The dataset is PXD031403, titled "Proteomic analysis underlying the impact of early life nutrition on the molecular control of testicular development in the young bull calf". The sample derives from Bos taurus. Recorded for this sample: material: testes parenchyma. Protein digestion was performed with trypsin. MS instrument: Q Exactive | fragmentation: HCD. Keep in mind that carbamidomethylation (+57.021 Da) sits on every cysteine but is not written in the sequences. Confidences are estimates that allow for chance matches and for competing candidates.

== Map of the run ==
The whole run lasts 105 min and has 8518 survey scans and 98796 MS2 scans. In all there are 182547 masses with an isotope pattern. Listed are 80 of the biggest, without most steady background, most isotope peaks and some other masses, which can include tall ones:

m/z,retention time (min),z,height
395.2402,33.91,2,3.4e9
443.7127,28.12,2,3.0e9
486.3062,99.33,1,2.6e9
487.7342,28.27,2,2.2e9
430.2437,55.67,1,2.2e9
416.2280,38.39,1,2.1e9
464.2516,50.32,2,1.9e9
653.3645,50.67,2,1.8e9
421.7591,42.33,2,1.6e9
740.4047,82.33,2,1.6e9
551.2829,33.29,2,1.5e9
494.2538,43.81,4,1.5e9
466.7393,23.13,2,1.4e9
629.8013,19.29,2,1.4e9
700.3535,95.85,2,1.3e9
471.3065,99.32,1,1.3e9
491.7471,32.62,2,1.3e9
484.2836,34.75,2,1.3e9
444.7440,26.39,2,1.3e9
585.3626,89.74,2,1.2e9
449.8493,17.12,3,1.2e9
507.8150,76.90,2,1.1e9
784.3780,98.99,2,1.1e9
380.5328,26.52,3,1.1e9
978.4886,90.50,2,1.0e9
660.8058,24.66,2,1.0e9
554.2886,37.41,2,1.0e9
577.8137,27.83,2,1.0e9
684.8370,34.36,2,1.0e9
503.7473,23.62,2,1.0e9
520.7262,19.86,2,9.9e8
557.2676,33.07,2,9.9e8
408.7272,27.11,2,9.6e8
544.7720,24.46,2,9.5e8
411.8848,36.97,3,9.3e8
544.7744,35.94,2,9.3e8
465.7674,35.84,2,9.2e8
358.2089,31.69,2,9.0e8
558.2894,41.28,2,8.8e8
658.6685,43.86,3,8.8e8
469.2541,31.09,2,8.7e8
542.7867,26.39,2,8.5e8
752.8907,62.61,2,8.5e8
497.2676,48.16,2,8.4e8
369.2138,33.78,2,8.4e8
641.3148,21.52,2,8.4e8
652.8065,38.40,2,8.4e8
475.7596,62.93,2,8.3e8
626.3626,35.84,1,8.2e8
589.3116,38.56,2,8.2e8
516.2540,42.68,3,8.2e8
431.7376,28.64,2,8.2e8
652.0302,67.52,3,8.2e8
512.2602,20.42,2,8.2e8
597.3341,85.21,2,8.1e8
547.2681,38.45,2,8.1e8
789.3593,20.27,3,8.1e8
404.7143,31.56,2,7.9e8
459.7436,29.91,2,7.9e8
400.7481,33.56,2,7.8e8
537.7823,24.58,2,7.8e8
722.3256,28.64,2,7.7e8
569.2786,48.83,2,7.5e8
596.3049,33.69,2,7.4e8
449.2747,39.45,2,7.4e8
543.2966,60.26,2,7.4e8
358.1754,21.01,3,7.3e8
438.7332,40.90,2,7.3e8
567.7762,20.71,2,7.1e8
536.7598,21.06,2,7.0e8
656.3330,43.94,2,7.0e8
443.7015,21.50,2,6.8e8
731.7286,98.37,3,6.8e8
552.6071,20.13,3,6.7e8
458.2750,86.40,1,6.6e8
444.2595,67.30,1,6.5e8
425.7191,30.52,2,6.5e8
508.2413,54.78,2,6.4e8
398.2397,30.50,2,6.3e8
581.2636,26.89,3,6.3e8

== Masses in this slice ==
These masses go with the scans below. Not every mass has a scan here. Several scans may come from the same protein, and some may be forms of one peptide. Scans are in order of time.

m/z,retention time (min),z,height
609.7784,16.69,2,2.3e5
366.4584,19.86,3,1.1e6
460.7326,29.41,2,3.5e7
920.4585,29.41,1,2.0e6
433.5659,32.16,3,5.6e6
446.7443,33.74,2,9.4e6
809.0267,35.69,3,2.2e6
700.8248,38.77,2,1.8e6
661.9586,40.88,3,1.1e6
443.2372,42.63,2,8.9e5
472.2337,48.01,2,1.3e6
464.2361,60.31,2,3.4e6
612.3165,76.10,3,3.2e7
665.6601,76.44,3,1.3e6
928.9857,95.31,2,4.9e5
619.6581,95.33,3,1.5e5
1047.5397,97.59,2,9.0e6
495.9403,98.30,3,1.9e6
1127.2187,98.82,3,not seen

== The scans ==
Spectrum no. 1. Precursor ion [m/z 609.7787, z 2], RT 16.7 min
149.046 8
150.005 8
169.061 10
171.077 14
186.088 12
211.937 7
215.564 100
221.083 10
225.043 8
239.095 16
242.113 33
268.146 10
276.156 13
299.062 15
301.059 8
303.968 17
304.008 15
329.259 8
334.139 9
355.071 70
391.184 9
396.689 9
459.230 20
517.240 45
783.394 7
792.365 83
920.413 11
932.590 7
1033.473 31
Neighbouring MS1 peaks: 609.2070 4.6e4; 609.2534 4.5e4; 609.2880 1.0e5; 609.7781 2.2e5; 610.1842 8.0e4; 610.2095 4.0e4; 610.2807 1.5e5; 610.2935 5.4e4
Best hit: GQP[Oxidation]GAP[Oxidation]GYP[Oxidation]GNR
Confidence: tentative
Source protein: Collagen type IV alpha 4 chain (COL4A4, A0AAA9SRR2), if the peptide is right
Interpreted peaks:
ion	m/z
y4	459.230
y7	792.365
y7^2	396.689
y9	920.413
y10	1033.473
y10^2	517.240
b2	186.088
b2-NH3	169.061
internal P[Oxidation]GA	242.113
internal P[Oxidation]GY	334.139

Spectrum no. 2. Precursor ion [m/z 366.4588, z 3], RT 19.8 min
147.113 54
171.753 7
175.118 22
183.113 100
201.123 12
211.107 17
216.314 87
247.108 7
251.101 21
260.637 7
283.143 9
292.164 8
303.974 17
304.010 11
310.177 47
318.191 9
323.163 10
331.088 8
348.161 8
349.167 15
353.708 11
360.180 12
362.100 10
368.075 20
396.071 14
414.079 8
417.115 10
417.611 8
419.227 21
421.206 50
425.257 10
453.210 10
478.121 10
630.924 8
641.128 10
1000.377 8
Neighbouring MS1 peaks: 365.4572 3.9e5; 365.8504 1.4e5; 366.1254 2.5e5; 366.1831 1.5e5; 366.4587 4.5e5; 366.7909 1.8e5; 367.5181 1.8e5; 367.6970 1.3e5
Best hit: unassigned

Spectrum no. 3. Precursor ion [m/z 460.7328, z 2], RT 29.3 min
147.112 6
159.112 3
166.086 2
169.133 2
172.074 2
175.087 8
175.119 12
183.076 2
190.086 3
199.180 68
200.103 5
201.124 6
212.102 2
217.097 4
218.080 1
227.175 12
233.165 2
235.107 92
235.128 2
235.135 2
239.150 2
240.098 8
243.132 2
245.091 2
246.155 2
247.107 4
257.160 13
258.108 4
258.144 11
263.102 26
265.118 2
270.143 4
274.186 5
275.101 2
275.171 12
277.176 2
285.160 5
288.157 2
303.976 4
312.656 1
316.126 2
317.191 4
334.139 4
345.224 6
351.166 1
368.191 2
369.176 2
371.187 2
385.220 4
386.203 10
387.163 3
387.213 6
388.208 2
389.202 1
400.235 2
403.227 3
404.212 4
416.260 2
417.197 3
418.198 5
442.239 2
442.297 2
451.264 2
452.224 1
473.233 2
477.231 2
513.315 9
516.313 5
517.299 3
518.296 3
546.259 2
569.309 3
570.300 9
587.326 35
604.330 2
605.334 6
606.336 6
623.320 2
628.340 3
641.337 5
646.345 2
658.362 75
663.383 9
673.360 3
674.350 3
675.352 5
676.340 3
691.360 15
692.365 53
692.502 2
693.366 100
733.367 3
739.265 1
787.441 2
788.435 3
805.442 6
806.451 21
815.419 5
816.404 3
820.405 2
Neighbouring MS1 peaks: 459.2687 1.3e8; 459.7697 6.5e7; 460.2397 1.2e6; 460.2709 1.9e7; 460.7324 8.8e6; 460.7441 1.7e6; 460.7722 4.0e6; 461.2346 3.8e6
Best hit: DFAQNAVR
Confidence: firm
Source protein: Thioredoxin-related transmembrane protein 1 (TMX1, Q0Z7W6)
Interpreted peaks:
ion	m/z
y1	175.119
y2	274.186
y3	345.224
y5	587.326
y6	658.362
b2	263.102
b3	334.139
y2-NH3	257.160
y4-NH3	442.239
y5-NH3	570.300
y6-NH3	641.337
b2-H2O	245.091
b3-H2O	316.126
a2	235.107
p-NH3^2	452.224
Probable co-eluting peptide: IISSIEQK, 2+, precursor 459.27. Ions: y1 147.112, b2 227.175, y2 275.171, y3 404.212, y4 517.299, y5 604.330, y6 691.360

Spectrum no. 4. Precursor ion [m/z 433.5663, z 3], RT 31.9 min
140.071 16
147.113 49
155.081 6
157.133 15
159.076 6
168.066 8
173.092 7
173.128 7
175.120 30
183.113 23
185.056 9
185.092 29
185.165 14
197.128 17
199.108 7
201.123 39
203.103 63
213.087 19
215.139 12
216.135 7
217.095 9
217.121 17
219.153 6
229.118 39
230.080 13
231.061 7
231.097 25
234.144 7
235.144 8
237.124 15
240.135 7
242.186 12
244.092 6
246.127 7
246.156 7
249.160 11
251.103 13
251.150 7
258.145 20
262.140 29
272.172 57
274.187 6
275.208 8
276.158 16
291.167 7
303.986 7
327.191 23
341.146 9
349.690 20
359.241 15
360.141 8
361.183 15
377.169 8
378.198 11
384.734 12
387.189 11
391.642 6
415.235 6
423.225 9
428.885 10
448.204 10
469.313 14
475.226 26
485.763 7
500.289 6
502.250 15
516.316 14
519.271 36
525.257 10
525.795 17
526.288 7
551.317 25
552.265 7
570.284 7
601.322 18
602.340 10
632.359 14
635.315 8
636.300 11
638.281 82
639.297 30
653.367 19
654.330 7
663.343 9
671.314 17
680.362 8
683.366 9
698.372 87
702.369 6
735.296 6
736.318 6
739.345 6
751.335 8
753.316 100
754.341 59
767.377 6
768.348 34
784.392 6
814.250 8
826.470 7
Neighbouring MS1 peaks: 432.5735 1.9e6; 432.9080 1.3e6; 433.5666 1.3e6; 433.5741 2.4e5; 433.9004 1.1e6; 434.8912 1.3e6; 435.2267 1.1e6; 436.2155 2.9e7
Best hit: TEELKPPVEEK
Confidence: firm
Source protein: Ras GTPase-activating protein-binding protein 2 (G3BP2, F6R199)
Interpreted peaks:
ion	m/z
y1	147.113
y2	276.158
y3^2	203.103
y7	826.470
b2	231.097
b3	360.141
b5	601.322
b6	698.372
b6^2	349.690
y2-H2O	258.145
y3-H2O	387.189
y9-H2O^2	525.795
y9-NH3^2	526.288
b2-H2O	213.087
b6-H2O	680.362
internal PPVE	423.225
internal PPVEE	552.265

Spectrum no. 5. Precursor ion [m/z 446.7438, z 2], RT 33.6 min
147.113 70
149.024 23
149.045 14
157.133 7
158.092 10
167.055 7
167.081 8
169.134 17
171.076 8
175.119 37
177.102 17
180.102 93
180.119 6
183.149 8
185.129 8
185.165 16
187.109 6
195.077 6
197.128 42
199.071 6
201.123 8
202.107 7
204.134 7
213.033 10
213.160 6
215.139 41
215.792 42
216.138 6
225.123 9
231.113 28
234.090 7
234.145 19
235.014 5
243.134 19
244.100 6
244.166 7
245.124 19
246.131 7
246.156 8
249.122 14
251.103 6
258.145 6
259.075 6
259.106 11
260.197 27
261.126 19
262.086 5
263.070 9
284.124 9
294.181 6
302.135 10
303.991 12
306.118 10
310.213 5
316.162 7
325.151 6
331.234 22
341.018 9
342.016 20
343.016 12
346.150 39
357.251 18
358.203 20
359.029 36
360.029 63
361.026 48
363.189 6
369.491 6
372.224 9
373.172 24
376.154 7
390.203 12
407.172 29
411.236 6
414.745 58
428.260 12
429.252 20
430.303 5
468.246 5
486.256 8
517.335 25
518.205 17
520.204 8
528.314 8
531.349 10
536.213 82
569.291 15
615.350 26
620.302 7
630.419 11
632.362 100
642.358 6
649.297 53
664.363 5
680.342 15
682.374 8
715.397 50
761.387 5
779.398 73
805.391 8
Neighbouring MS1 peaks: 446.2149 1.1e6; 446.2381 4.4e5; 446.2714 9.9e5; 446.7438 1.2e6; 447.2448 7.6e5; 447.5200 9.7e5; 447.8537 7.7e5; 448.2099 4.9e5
Best hit: LM[Oxidation]DSVALK
Confidence: firm
Source protein: CXXC motif containing zinc binding protein (CZIB, Q32P66)
Interpreted peaks:
ion	m/z
y1	147.113
y2	260.197
y3	331.234
y4	430.303
y5	517.335
y6	632.362
y7	779.398
y7^2	390.203
b2	261.126
b3	376.154
y7-CH4SO	715.397
y7-H2O	761.387
y7-CH4SO^2	358.203
b2-CH4SO	197.128
b6-CH4SO	569.291
b7-CH4SO	682.374
p-CH4SO^2	414.745

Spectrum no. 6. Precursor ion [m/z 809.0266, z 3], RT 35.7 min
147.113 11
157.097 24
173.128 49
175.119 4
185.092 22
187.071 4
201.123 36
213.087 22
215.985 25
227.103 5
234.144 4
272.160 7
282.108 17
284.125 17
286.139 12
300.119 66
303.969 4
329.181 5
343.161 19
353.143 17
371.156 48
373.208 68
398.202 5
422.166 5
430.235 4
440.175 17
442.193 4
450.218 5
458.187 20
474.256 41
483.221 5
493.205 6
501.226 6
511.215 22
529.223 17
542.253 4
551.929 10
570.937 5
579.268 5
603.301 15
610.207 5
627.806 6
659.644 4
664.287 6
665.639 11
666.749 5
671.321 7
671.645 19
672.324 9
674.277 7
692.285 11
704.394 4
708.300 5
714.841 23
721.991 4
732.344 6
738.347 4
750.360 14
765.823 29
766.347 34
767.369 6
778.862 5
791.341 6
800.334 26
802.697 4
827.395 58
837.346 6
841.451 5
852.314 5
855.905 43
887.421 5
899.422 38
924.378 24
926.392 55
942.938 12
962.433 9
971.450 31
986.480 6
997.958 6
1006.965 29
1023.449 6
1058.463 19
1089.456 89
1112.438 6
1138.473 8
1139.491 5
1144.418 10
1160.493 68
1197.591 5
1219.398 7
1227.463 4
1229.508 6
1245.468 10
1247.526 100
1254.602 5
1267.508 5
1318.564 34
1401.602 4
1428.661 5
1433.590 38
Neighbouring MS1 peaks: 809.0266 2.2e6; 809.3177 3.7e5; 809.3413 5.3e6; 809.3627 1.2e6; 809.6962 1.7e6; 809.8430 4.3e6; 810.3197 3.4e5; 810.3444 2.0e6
Best hit: KVEEEQEADVEDVSEEESESK via the M+1 peak
Confidence: good
Source protein: Thioredoxin-related transmembrane protein 1 (TMX1, Q0Z7W6)
Interpreted peaks:
ion	m/z
y1	147.113
y2	234.144
y4	450.218
y6	708.300
y7	837.346
y8	924.378
y9	1023.449
y10	1138.473
y11	1267.508
b9	1058.463
b12	1401.602

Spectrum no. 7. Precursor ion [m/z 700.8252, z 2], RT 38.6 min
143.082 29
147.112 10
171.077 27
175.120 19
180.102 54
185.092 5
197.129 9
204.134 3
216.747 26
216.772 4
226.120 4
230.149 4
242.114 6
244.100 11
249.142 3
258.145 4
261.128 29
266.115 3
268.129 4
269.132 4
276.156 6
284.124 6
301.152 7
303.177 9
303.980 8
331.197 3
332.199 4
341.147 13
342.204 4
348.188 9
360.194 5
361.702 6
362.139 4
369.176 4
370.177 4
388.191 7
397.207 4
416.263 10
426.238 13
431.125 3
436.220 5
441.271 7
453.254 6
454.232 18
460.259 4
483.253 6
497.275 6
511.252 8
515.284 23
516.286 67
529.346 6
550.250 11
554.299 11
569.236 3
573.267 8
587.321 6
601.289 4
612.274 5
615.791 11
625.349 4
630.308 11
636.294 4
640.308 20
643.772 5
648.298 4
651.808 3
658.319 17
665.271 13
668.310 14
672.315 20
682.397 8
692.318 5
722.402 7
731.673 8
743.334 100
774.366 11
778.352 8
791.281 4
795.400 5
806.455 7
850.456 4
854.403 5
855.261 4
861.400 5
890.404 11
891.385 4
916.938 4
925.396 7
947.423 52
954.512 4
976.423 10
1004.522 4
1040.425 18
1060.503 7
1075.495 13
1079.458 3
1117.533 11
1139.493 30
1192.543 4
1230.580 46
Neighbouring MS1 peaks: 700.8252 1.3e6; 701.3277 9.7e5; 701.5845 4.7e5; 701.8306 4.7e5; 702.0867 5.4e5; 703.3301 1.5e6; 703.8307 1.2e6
Best hit: GP[Oxidation]P[Oxidation]GLGFP[Oxidation]GP[Oxidation]P[Oxidation]GDR
Confidence: fair
Source protein: Collagen type IV alpha 4 chain (COL4A4, A0AAA9SRR2), if the peptide is right
Interpreted peaks:
ion	m/z
y1	175.120
y5	573.267
y7	743.334
y8	890.404
y9	947.423
y10	1060.503
y11	1117.533
y12	1230.580
y12^2	615.791
y13^2	672.315
b2	171.077
b3	284.124
b4	341.147
b5	454.232
b6	511.252
b7	658.319
y6-H2O	612.274
b3-H2O	266.115
b5-H2O	436.220
b7-H2O	640.308
a2	143.082
a5	426.238
p-NH3^2	692.318
internal P[Oxidation]P[Oxidation]GL	397.207

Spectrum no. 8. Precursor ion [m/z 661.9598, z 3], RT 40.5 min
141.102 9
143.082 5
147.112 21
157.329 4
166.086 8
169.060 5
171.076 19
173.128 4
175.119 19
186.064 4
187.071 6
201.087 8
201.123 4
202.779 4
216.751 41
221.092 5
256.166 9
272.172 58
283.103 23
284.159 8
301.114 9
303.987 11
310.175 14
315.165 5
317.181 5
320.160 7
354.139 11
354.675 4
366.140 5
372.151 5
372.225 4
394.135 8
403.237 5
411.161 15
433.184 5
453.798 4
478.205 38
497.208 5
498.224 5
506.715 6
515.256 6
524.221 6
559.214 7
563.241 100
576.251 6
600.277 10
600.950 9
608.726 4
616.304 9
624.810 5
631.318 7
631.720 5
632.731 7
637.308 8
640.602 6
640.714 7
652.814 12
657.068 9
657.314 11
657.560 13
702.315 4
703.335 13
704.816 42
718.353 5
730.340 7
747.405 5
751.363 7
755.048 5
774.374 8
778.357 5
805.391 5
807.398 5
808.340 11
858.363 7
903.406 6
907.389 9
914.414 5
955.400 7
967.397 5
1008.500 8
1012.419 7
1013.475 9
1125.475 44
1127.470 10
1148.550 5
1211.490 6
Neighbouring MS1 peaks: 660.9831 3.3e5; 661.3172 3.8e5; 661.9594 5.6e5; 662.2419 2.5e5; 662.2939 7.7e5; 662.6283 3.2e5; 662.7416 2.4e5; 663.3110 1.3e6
Best hit: EGNAGFP[Oxidation]GIP[Oxidation]GPP[Oxidation]GHSCER
Confidence: fair
Source protein: Collagen type IV alpha 4 chain (COL4A4, A0AAA9SRR2), if the peptide is right
Interpreted peaks:
ion	m/z
y1	175.119
y8	955.400
y8^2	478.205
y9	1012.419
y9^2	506.715
y10	1125.475
y10^2	563.241
y13^2	704.816
y14^2	778.357
b2	187.071
b3	301.114
b4	372.151
b2-H2O	169.060
b3-H2O	283.103
b4-H2O	354.139
b5-H2O	411.161
b6-NH3	559.214
internal P[Oxidation]GI	284.159

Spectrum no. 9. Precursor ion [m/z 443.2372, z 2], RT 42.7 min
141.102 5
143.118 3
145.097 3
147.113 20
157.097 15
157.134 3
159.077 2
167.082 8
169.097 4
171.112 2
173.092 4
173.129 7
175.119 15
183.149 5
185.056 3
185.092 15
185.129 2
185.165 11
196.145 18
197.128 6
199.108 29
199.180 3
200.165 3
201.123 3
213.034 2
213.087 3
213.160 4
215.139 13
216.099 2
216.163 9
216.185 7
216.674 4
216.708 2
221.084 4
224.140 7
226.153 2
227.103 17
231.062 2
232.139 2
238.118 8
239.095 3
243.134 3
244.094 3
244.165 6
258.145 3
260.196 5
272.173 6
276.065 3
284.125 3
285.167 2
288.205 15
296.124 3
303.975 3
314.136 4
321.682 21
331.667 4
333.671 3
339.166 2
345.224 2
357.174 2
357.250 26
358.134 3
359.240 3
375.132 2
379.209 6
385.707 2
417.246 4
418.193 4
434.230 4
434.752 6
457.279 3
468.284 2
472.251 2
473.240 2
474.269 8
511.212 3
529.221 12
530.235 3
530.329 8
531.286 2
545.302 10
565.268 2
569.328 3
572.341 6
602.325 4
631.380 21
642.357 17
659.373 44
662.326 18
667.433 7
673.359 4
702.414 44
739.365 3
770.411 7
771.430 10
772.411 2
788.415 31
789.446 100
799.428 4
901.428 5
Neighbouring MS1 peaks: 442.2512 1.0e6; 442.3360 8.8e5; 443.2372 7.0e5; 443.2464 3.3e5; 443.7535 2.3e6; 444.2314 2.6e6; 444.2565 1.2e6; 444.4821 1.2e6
Best hit: PESSQPLK
Confidence: firm
Source protein: Thioredoxin-related transmembrane protein 1 (TMX1, Q0Z7W6)
Interpreted peaks:
ion	m/z
y1	147.113
y2	260.196
y3	357.250
y5	572.341
y6	659.373
y7	788.415
b2	227.103
b3	314.136
b5	529.221
b7	739.365
y4-NH3	468.284
y7-H2O	770.411
y7-H2O^2	385.707
b3-H2O	296.124
b5-H2O	511.212
a2	199.108
p-H2O^2	434.230

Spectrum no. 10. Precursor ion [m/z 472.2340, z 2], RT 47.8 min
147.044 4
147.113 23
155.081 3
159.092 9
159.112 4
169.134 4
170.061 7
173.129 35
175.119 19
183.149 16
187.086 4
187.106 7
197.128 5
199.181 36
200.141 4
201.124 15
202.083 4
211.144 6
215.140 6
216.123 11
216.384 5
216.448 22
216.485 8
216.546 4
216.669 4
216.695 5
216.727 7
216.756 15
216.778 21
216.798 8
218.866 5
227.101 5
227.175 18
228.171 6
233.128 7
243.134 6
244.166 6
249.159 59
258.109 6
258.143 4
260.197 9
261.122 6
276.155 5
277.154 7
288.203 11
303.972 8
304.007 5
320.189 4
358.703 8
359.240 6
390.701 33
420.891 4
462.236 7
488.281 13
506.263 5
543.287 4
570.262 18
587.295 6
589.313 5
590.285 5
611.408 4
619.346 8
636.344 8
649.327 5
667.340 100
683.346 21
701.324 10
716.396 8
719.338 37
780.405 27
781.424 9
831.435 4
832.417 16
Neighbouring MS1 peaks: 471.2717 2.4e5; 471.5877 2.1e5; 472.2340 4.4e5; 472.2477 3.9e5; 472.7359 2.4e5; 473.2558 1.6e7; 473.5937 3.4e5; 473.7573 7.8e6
Best hit: YPIFM[Oxidation]EK
Confidence: firm
Source protein: 26S proteasome non-ATPase regulatory subunit 5 (PSMD5, Q0P5A6)
Interpreted peaks:
ion	m/z
y1	147.113
y2	276.155
y4	570.262
y5	683.346
y6	780.405
y6^2	390.701
b2	261.122
y2-H2O	258.143
y4-CH4SO	506.263
y5-CH4SO	619.346
y6-CH4SO	716.396
y6-CH4SO^2	358.703
a2	233.128

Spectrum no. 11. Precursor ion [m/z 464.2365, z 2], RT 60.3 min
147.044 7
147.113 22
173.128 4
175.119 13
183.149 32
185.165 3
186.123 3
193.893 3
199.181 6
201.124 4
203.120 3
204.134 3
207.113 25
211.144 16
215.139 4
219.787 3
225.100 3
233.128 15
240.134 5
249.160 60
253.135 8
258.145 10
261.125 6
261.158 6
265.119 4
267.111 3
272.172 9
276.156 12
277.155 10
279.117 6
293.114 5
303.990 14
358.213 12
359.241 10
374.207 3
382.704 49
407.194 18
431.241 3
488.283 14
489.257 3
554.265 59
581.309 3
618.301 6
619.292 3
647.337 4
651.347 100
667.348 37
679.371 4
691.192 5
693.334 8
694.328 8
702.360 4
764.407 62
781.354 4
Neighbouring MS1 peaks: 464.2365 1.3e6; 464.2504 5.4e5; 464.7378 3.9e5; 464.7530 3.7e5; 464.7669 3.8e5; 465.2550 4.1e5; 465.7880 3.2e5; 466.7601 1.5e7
Relative to scan 10, the neutral mass is about 16.00 Da lighter. The peaks in common include scan 10's b2, y1 and y2. Moved by the same mass, divided by the ion's charge: scan 10's y4 to 554.265, y5 to 667.348, y6 to 764.407, y6^2 to 382.704.
Best hit: YPIFMEK
Confidence: firm
Source protein: 26S proteasome non-ATPase regulatory subunit 5 (PSMD5, Q0P5A6)
Interpreted peaks:
ion	m/z
y1	147.113
y2	276.156
y3	407.194
y4	554.265
y5	667.348
y6	764.407
y6^2	382.704
b2	261.125
b3	374.207
b6	781.354
y2-H2O	258.145
a2	233.128
internal PIF	358.213

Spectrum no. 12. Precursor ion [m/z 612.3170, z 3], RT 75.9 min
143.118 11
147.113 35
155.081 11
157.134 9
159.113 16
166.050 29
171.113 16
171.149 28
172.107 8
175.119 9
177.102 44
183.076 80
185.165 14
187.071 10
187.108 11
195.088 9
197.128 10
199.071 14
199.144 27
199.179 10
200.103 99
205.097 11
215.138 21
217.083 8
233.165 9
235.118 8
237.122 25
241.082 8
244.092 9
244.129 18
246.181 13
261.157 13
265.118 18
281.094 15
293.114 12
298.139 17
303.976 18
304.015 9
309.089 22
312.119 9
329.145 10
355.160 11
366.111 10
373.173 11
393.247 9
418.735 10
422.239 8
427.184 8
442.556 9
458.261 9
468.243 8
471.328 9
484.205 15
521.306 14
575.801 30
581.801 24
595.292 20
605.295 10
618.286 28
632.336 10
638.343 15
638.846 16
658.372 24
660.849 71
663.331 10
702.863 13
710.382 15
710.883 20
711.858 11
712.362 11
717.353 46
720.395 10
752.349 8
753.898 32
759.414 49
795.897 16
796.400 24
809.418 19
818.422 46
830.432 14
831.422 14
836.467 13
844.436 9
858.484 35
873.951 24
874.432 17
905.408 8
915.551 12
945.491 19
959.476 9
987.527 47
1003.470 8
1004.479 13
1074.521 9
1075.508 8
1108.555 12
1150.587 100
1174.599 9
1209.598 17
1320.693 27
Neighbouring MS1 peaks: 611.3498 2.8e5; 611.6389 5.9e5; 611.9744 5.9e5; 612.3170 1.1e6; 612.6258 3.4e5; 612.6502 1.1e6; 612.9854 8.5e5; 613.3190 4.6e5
Best hit: AQESVGIYEVTHQFVK
Confidence: firm
Source protein: CXXC motif containing zinc binding protein (CZIB, Q32P66)
Interpreted peaks:
ion	m/z
y1	147.113
y2	246.181
y3	393.247
y3^2	197.128
y4	521.306
y4^2	261.157
y5	658.372
y6	759.414
y7	858.484
y8	987.527
y9	1150.587
y9^2	575.801
y10^2	632.336
y11	1320.693
y11^2	660.849
y12^2	710.382
y13^2	753.898
y14^2	818.422
b2	200.103
b3	329.145
y14-H2O^2	809.418
b2-NH3	183.076
b3-NH3	312.119
a2	172.107
internal GI-CO	143.118
internal SV-CO	159.113
internal GI	171.113
internal SV	187.108
internal ES-H2O	199.071
internal ES	217.083
internal SVG	244.129
internal YE-CO	265.118
internal YE	293.114
internal ESVG	373.173
y12^2 13C	710.883

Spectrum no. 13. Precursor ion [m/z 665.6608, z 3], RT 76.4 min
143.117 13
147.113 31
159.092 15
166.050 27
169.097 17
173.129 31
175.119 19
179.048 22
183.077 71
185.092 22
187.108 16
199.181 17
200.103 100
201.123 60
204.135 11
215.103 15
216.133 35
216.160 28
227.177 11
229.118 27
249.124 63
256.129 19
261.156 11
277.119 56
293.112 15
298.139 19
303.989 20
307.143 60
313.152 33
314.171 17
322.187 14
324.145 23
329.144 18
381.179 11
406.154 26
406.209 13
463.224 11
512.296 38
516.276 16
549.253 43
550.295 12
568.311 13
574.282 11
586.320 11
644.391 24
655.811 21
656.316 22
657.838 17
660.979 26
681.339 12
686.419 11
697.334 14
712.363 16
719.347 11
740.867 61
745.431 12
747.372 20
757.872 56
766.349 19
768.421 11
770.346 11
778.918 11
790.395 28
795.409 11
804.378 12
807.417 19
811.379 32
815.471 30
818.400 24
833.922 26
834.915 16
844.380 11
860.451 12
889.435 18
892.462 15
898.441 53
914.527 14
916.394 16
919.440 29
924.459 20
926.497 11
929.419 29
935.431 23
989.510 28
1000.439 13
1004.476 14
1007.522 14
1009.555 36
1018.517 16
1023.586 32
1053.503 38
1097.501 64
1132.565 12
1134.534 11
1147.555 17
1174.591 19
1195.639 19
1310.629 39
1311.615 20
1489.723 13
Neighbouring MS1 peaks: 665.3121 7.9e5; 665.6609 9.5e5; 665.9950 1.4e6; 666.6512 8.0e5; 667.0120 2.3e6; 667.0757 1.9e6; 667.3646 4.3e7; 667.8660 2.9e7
Compared with scan 12, this peptide measures about 160.03 Da heavier. Shared peaks include scan 12's b2 and b3. Shifted by that mass: that scan's y1 to 307.143 (y2 here), y2 to 406.209 (y3 here), y4 to 681.339 (y5 here), y5 to 818.400 (y6 here), y6 to 919.440 (y7 here).
Best hit: AQESVGIYEVTHQFVKC
Confidence: firm
Source protein: CXXC motif containing zinc binding protein (CZIB, Q32P66)
Interpreted peaks:
ion	m/z
y1	179.048
y2	307.143
y3	406.209
y5	681.339
y6	818.400
y7	919.440
y8	1018.517
y9	1147.555
y9^2	574.282
y10	1310.629
y10^2	655.811
y11^2	712.363
y12^2	740.867
y13^2	790.395
y14^2	833.922
y15^2	898.441
b2	200.103
b3	329.144
y15-H2O^2	889.435
b2-NH3	183.077
y10^2 13C	656.316
Probable co-eluting peptide: FEELNM[Oxidation]DLFR, 2+, precursor 665.31. Ions: y1 175.119, b2 277.119, y2 322.187, y4 550.295, y5 697.334, y6 811.379, y7 924.459, y8 1053.503

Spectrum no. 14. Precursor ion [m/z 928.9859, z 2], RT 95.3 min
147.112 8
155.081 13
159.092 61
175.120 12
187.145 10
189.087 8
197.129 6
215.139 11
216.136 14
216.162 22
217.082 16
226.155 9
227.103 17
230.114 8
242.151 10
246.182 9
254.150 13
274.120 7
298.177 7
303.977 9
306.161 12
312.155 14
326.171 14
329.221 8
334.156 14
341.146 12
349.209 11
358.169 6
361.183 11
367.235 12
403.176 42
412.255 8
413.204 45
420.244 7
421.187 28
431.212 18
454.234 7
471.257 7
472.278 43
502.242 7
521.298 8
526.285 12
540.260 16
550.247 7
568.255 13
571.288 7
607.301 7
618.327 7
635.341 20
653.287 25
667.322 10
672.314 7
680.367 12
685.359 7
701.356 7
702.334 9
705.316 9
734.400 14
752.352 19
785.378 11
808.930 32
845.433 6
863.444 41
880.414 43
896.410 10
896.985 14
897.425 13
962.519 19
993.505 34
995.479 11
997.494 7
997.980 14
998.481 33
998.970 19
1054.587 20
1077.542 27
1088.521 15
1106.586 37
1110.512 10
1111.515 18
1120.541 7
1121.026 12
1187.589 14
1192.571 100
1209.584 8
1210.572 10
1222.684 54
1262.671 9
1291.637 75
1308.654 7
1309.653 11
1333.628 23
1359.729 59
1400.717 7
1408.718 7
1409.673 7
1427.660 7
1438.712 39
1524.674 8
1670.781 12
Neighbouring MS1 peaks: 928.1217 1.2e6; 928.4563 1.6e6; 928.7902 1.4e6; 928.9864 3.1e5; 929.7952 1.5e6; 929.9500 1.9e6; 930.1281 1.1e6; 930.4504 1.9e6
Best hit: LSGVMM[Oxidation]PAPIQDLEALR
Confidence: good
Source protein: Ataxin-10 (ATXN10, Q2TBW0)
Interpreted peaks:
ion	m/z
y1	175.120
y9	1054.587
y11	1222.684
y12^2	685.359
y4-NH3	471.257
y16-H2O^2	863.444
b6-CH4SO	571.288
b8-H2O	785.378
p-CH4SO^2	896.985
Probable co-eluting peptide: DTLTISGTPEVTCVVVDVGHDDPEVK, 3+, precursor 928.12. Ions: y1 147.112, b2 217.082, y2 246.182, b4 431.212, y4 472.278, y6 702.334, y8 896.410, y9 995.479, y10 1110.512

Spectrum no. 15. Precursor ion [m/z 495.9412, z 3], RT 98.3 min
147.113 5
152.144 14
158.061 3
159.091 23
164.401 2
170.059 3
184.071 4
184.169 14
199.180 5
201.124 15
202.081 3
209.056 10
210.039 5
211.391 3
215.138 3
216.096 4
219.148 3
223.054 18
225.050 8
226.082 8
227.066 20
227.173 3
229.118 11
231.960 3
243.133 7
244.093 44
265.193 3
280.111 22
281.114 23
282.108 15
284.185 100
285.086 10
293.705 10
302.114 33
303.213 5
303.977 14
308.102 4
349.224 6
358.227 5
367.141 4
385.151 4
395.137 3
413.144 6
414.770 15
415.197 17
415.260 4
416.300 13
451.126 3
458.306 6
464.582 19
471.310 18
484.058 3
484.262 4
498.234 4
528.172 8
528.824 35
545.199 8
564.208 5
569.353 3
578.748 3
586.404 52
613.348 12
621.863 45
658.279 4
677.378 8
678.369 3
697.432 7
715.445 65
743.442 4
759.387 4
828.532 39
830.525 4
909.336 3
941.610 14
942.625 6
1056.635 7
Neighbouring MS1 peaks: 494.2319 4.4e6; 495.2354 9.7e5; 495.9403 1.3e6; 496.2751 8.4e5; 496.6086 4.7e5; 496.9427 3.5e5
Best hit: DQWDIIEGLIRK
Confidence: firm
Source protein: 2,4-dienoyl-CoA reductase [(3E)-enoyl-CoA-producing], mitochondrial (DECR1, A0A3Q1LNW7)
Interpreted peaks:
ion	m/z
y1	147.113
y2	303.213
y3	416.300
y4^2	265.193
y5	586.404
y5^2	293.705
y6	715.445
y6^2	358.227
y7	828.532
y7^2	414.770
y8	941.610
y8^2	471.310
y9	1056.635
y9^2	528.824
y10^2	621.863
b2	244.093
b4	545.199
b5	658.279
y6-H2O	697.432
y6-H2O^2	349.224
y10-NH3^2	613.348
y11-NH3^2	677.378
b2-H2O	226.082
b2-NH3	227.066
b3-NH3	413.144
b4-NH3	528.172
a2	216.096
internal II-CO	199.180
internal DI-CO	201.124
internal IE-CO	215.138
internal II	227.173
internal DI	229.118
internal IE	243.133
internal WD	302.114
internal WDI	415.197
Imm-W	159.091

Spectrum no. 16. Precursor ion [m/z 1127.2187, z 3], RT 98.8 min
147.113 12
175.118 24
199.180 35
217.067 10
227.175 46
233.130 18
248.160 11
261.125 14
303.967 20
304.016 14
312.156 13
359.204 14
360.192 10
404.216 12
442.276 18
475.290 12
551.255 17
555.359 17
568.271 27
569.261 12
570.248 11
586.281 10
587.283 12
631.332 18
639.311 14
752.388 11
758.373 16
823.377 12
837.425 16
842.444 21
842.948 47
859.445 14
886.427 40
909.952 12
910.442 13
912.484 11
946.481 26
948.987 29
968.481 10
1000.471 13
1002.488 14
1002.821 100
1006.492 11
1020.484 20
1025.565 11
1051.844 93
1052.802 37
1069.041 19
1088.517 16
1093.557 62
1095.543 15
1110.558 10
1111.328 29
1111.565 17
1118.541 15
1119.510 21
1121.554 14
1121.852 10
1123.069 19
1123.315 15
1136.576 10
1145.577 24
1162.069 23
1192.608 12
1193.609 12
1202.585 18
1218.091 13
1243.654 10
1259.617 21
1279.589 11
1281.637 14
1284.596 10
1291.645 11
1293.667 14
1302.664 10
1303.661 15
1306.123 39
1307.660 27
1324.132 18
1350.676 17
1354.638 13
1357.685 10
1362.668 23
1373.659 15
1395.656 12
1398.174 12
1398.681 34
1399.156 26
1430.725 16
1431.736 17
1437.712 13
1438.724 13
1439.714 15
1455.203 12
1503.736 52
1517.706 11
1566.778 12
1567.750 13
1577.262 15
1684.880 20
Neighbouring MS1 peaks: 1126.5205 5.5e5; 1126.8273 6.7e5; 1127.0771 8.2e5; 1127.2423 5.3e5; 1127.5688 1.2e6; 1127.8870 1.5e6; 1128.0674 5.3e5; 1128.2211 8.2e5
Best hit: GLEPVDFQPQAGFAAEGVESGTVFSDINLQEK
Confidence: good
Source protein: CXXC motif containing zinc binding protein (CZIB, Q32P66)
Interpreted peaks:
ion	m/z
y1	147.113
y3	404.216
y5	631.332
y7	859.445
y8	946.481
y9	1093.557
y10	1192.608
y11	1293.667
y12	1350.676
y13	1437.712
y14	1566.778
b7	758.373
b8	886.427
b14-H2O	1439.714
p-NH3^3	1121.554
y10 13C	1193.609
y13 13C	1438.724

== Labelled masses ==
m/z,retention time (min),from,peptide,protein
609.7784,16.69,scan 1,GQP[Oxidation]GAP[Oxidation]GYP[Oxidation]GNR (only a guess),"COL4A4, if the peptide is right"
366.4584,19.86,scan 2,no label,-
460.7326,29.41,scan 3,DFAQNAVR,TMX1
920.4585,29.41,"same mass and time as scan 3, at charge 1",DFAQNAVR,TMX1
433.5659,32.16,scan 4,TEELKPPVEEK,G3BP2
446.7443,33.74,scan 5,LM[Oxidation]DSVALK,CZIB
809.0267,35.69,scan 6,KVEEEQEADVEDVSEEESESK via the M+1 peak,TMX1
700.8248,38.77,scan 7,GP[Oxidation]P[Oxidation]GLGFP[Oxidation]GP[Oxidation]P[Oxidation]GDR (uncertain),"COL4A4, if the peptide is right"
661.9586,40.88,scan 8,EGNAGFP[Oxidation]GIP[Oxidation]GPP[Oxidation]GHSCER (uncertain),"COL4A4, if the peptide is right"
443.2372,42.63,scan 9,PESSQPLK,TMX1
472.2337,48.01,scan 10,YPIFM[Oxidation]EK,PSMD5
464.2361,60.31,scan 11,YPIFMEK,PSMD5
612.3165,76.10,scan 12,AQESVGIYEVTHQFVK,CZIB
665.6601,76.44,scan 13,AQESVGIYEVTHQFVKC,CZIB
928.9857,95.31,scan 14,LSGVMM[Oxidation]PAPIQDLEALR,ATXN10
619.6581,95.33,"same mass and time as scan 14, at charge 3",LSGVMM[Oxidation]PAPIQDLEALR,ATXN10
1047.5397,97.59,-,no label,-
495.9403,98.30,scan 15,DQWDIIEGLIRK,DECR1
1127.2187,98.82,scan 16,GLEPVDFQPQAGFAAEGVESGTVFSDINLQEK,CZIB

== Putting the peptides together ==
- Scans 3, 6 and 9: 3 peptides of Thioredoxin-related transmembrane protein 1 (TMX1, Q0Z7W6). These scans cover residues 224-252 and 258-265 of its 278 residues.
- Scans 5, 12, 13 and 16: 4 peptides of CXXC motif containing zinc binding protein (CZIB, Q32P66). These scans cover residues 48-55, 104-135 and 144-160 of its 160 residues.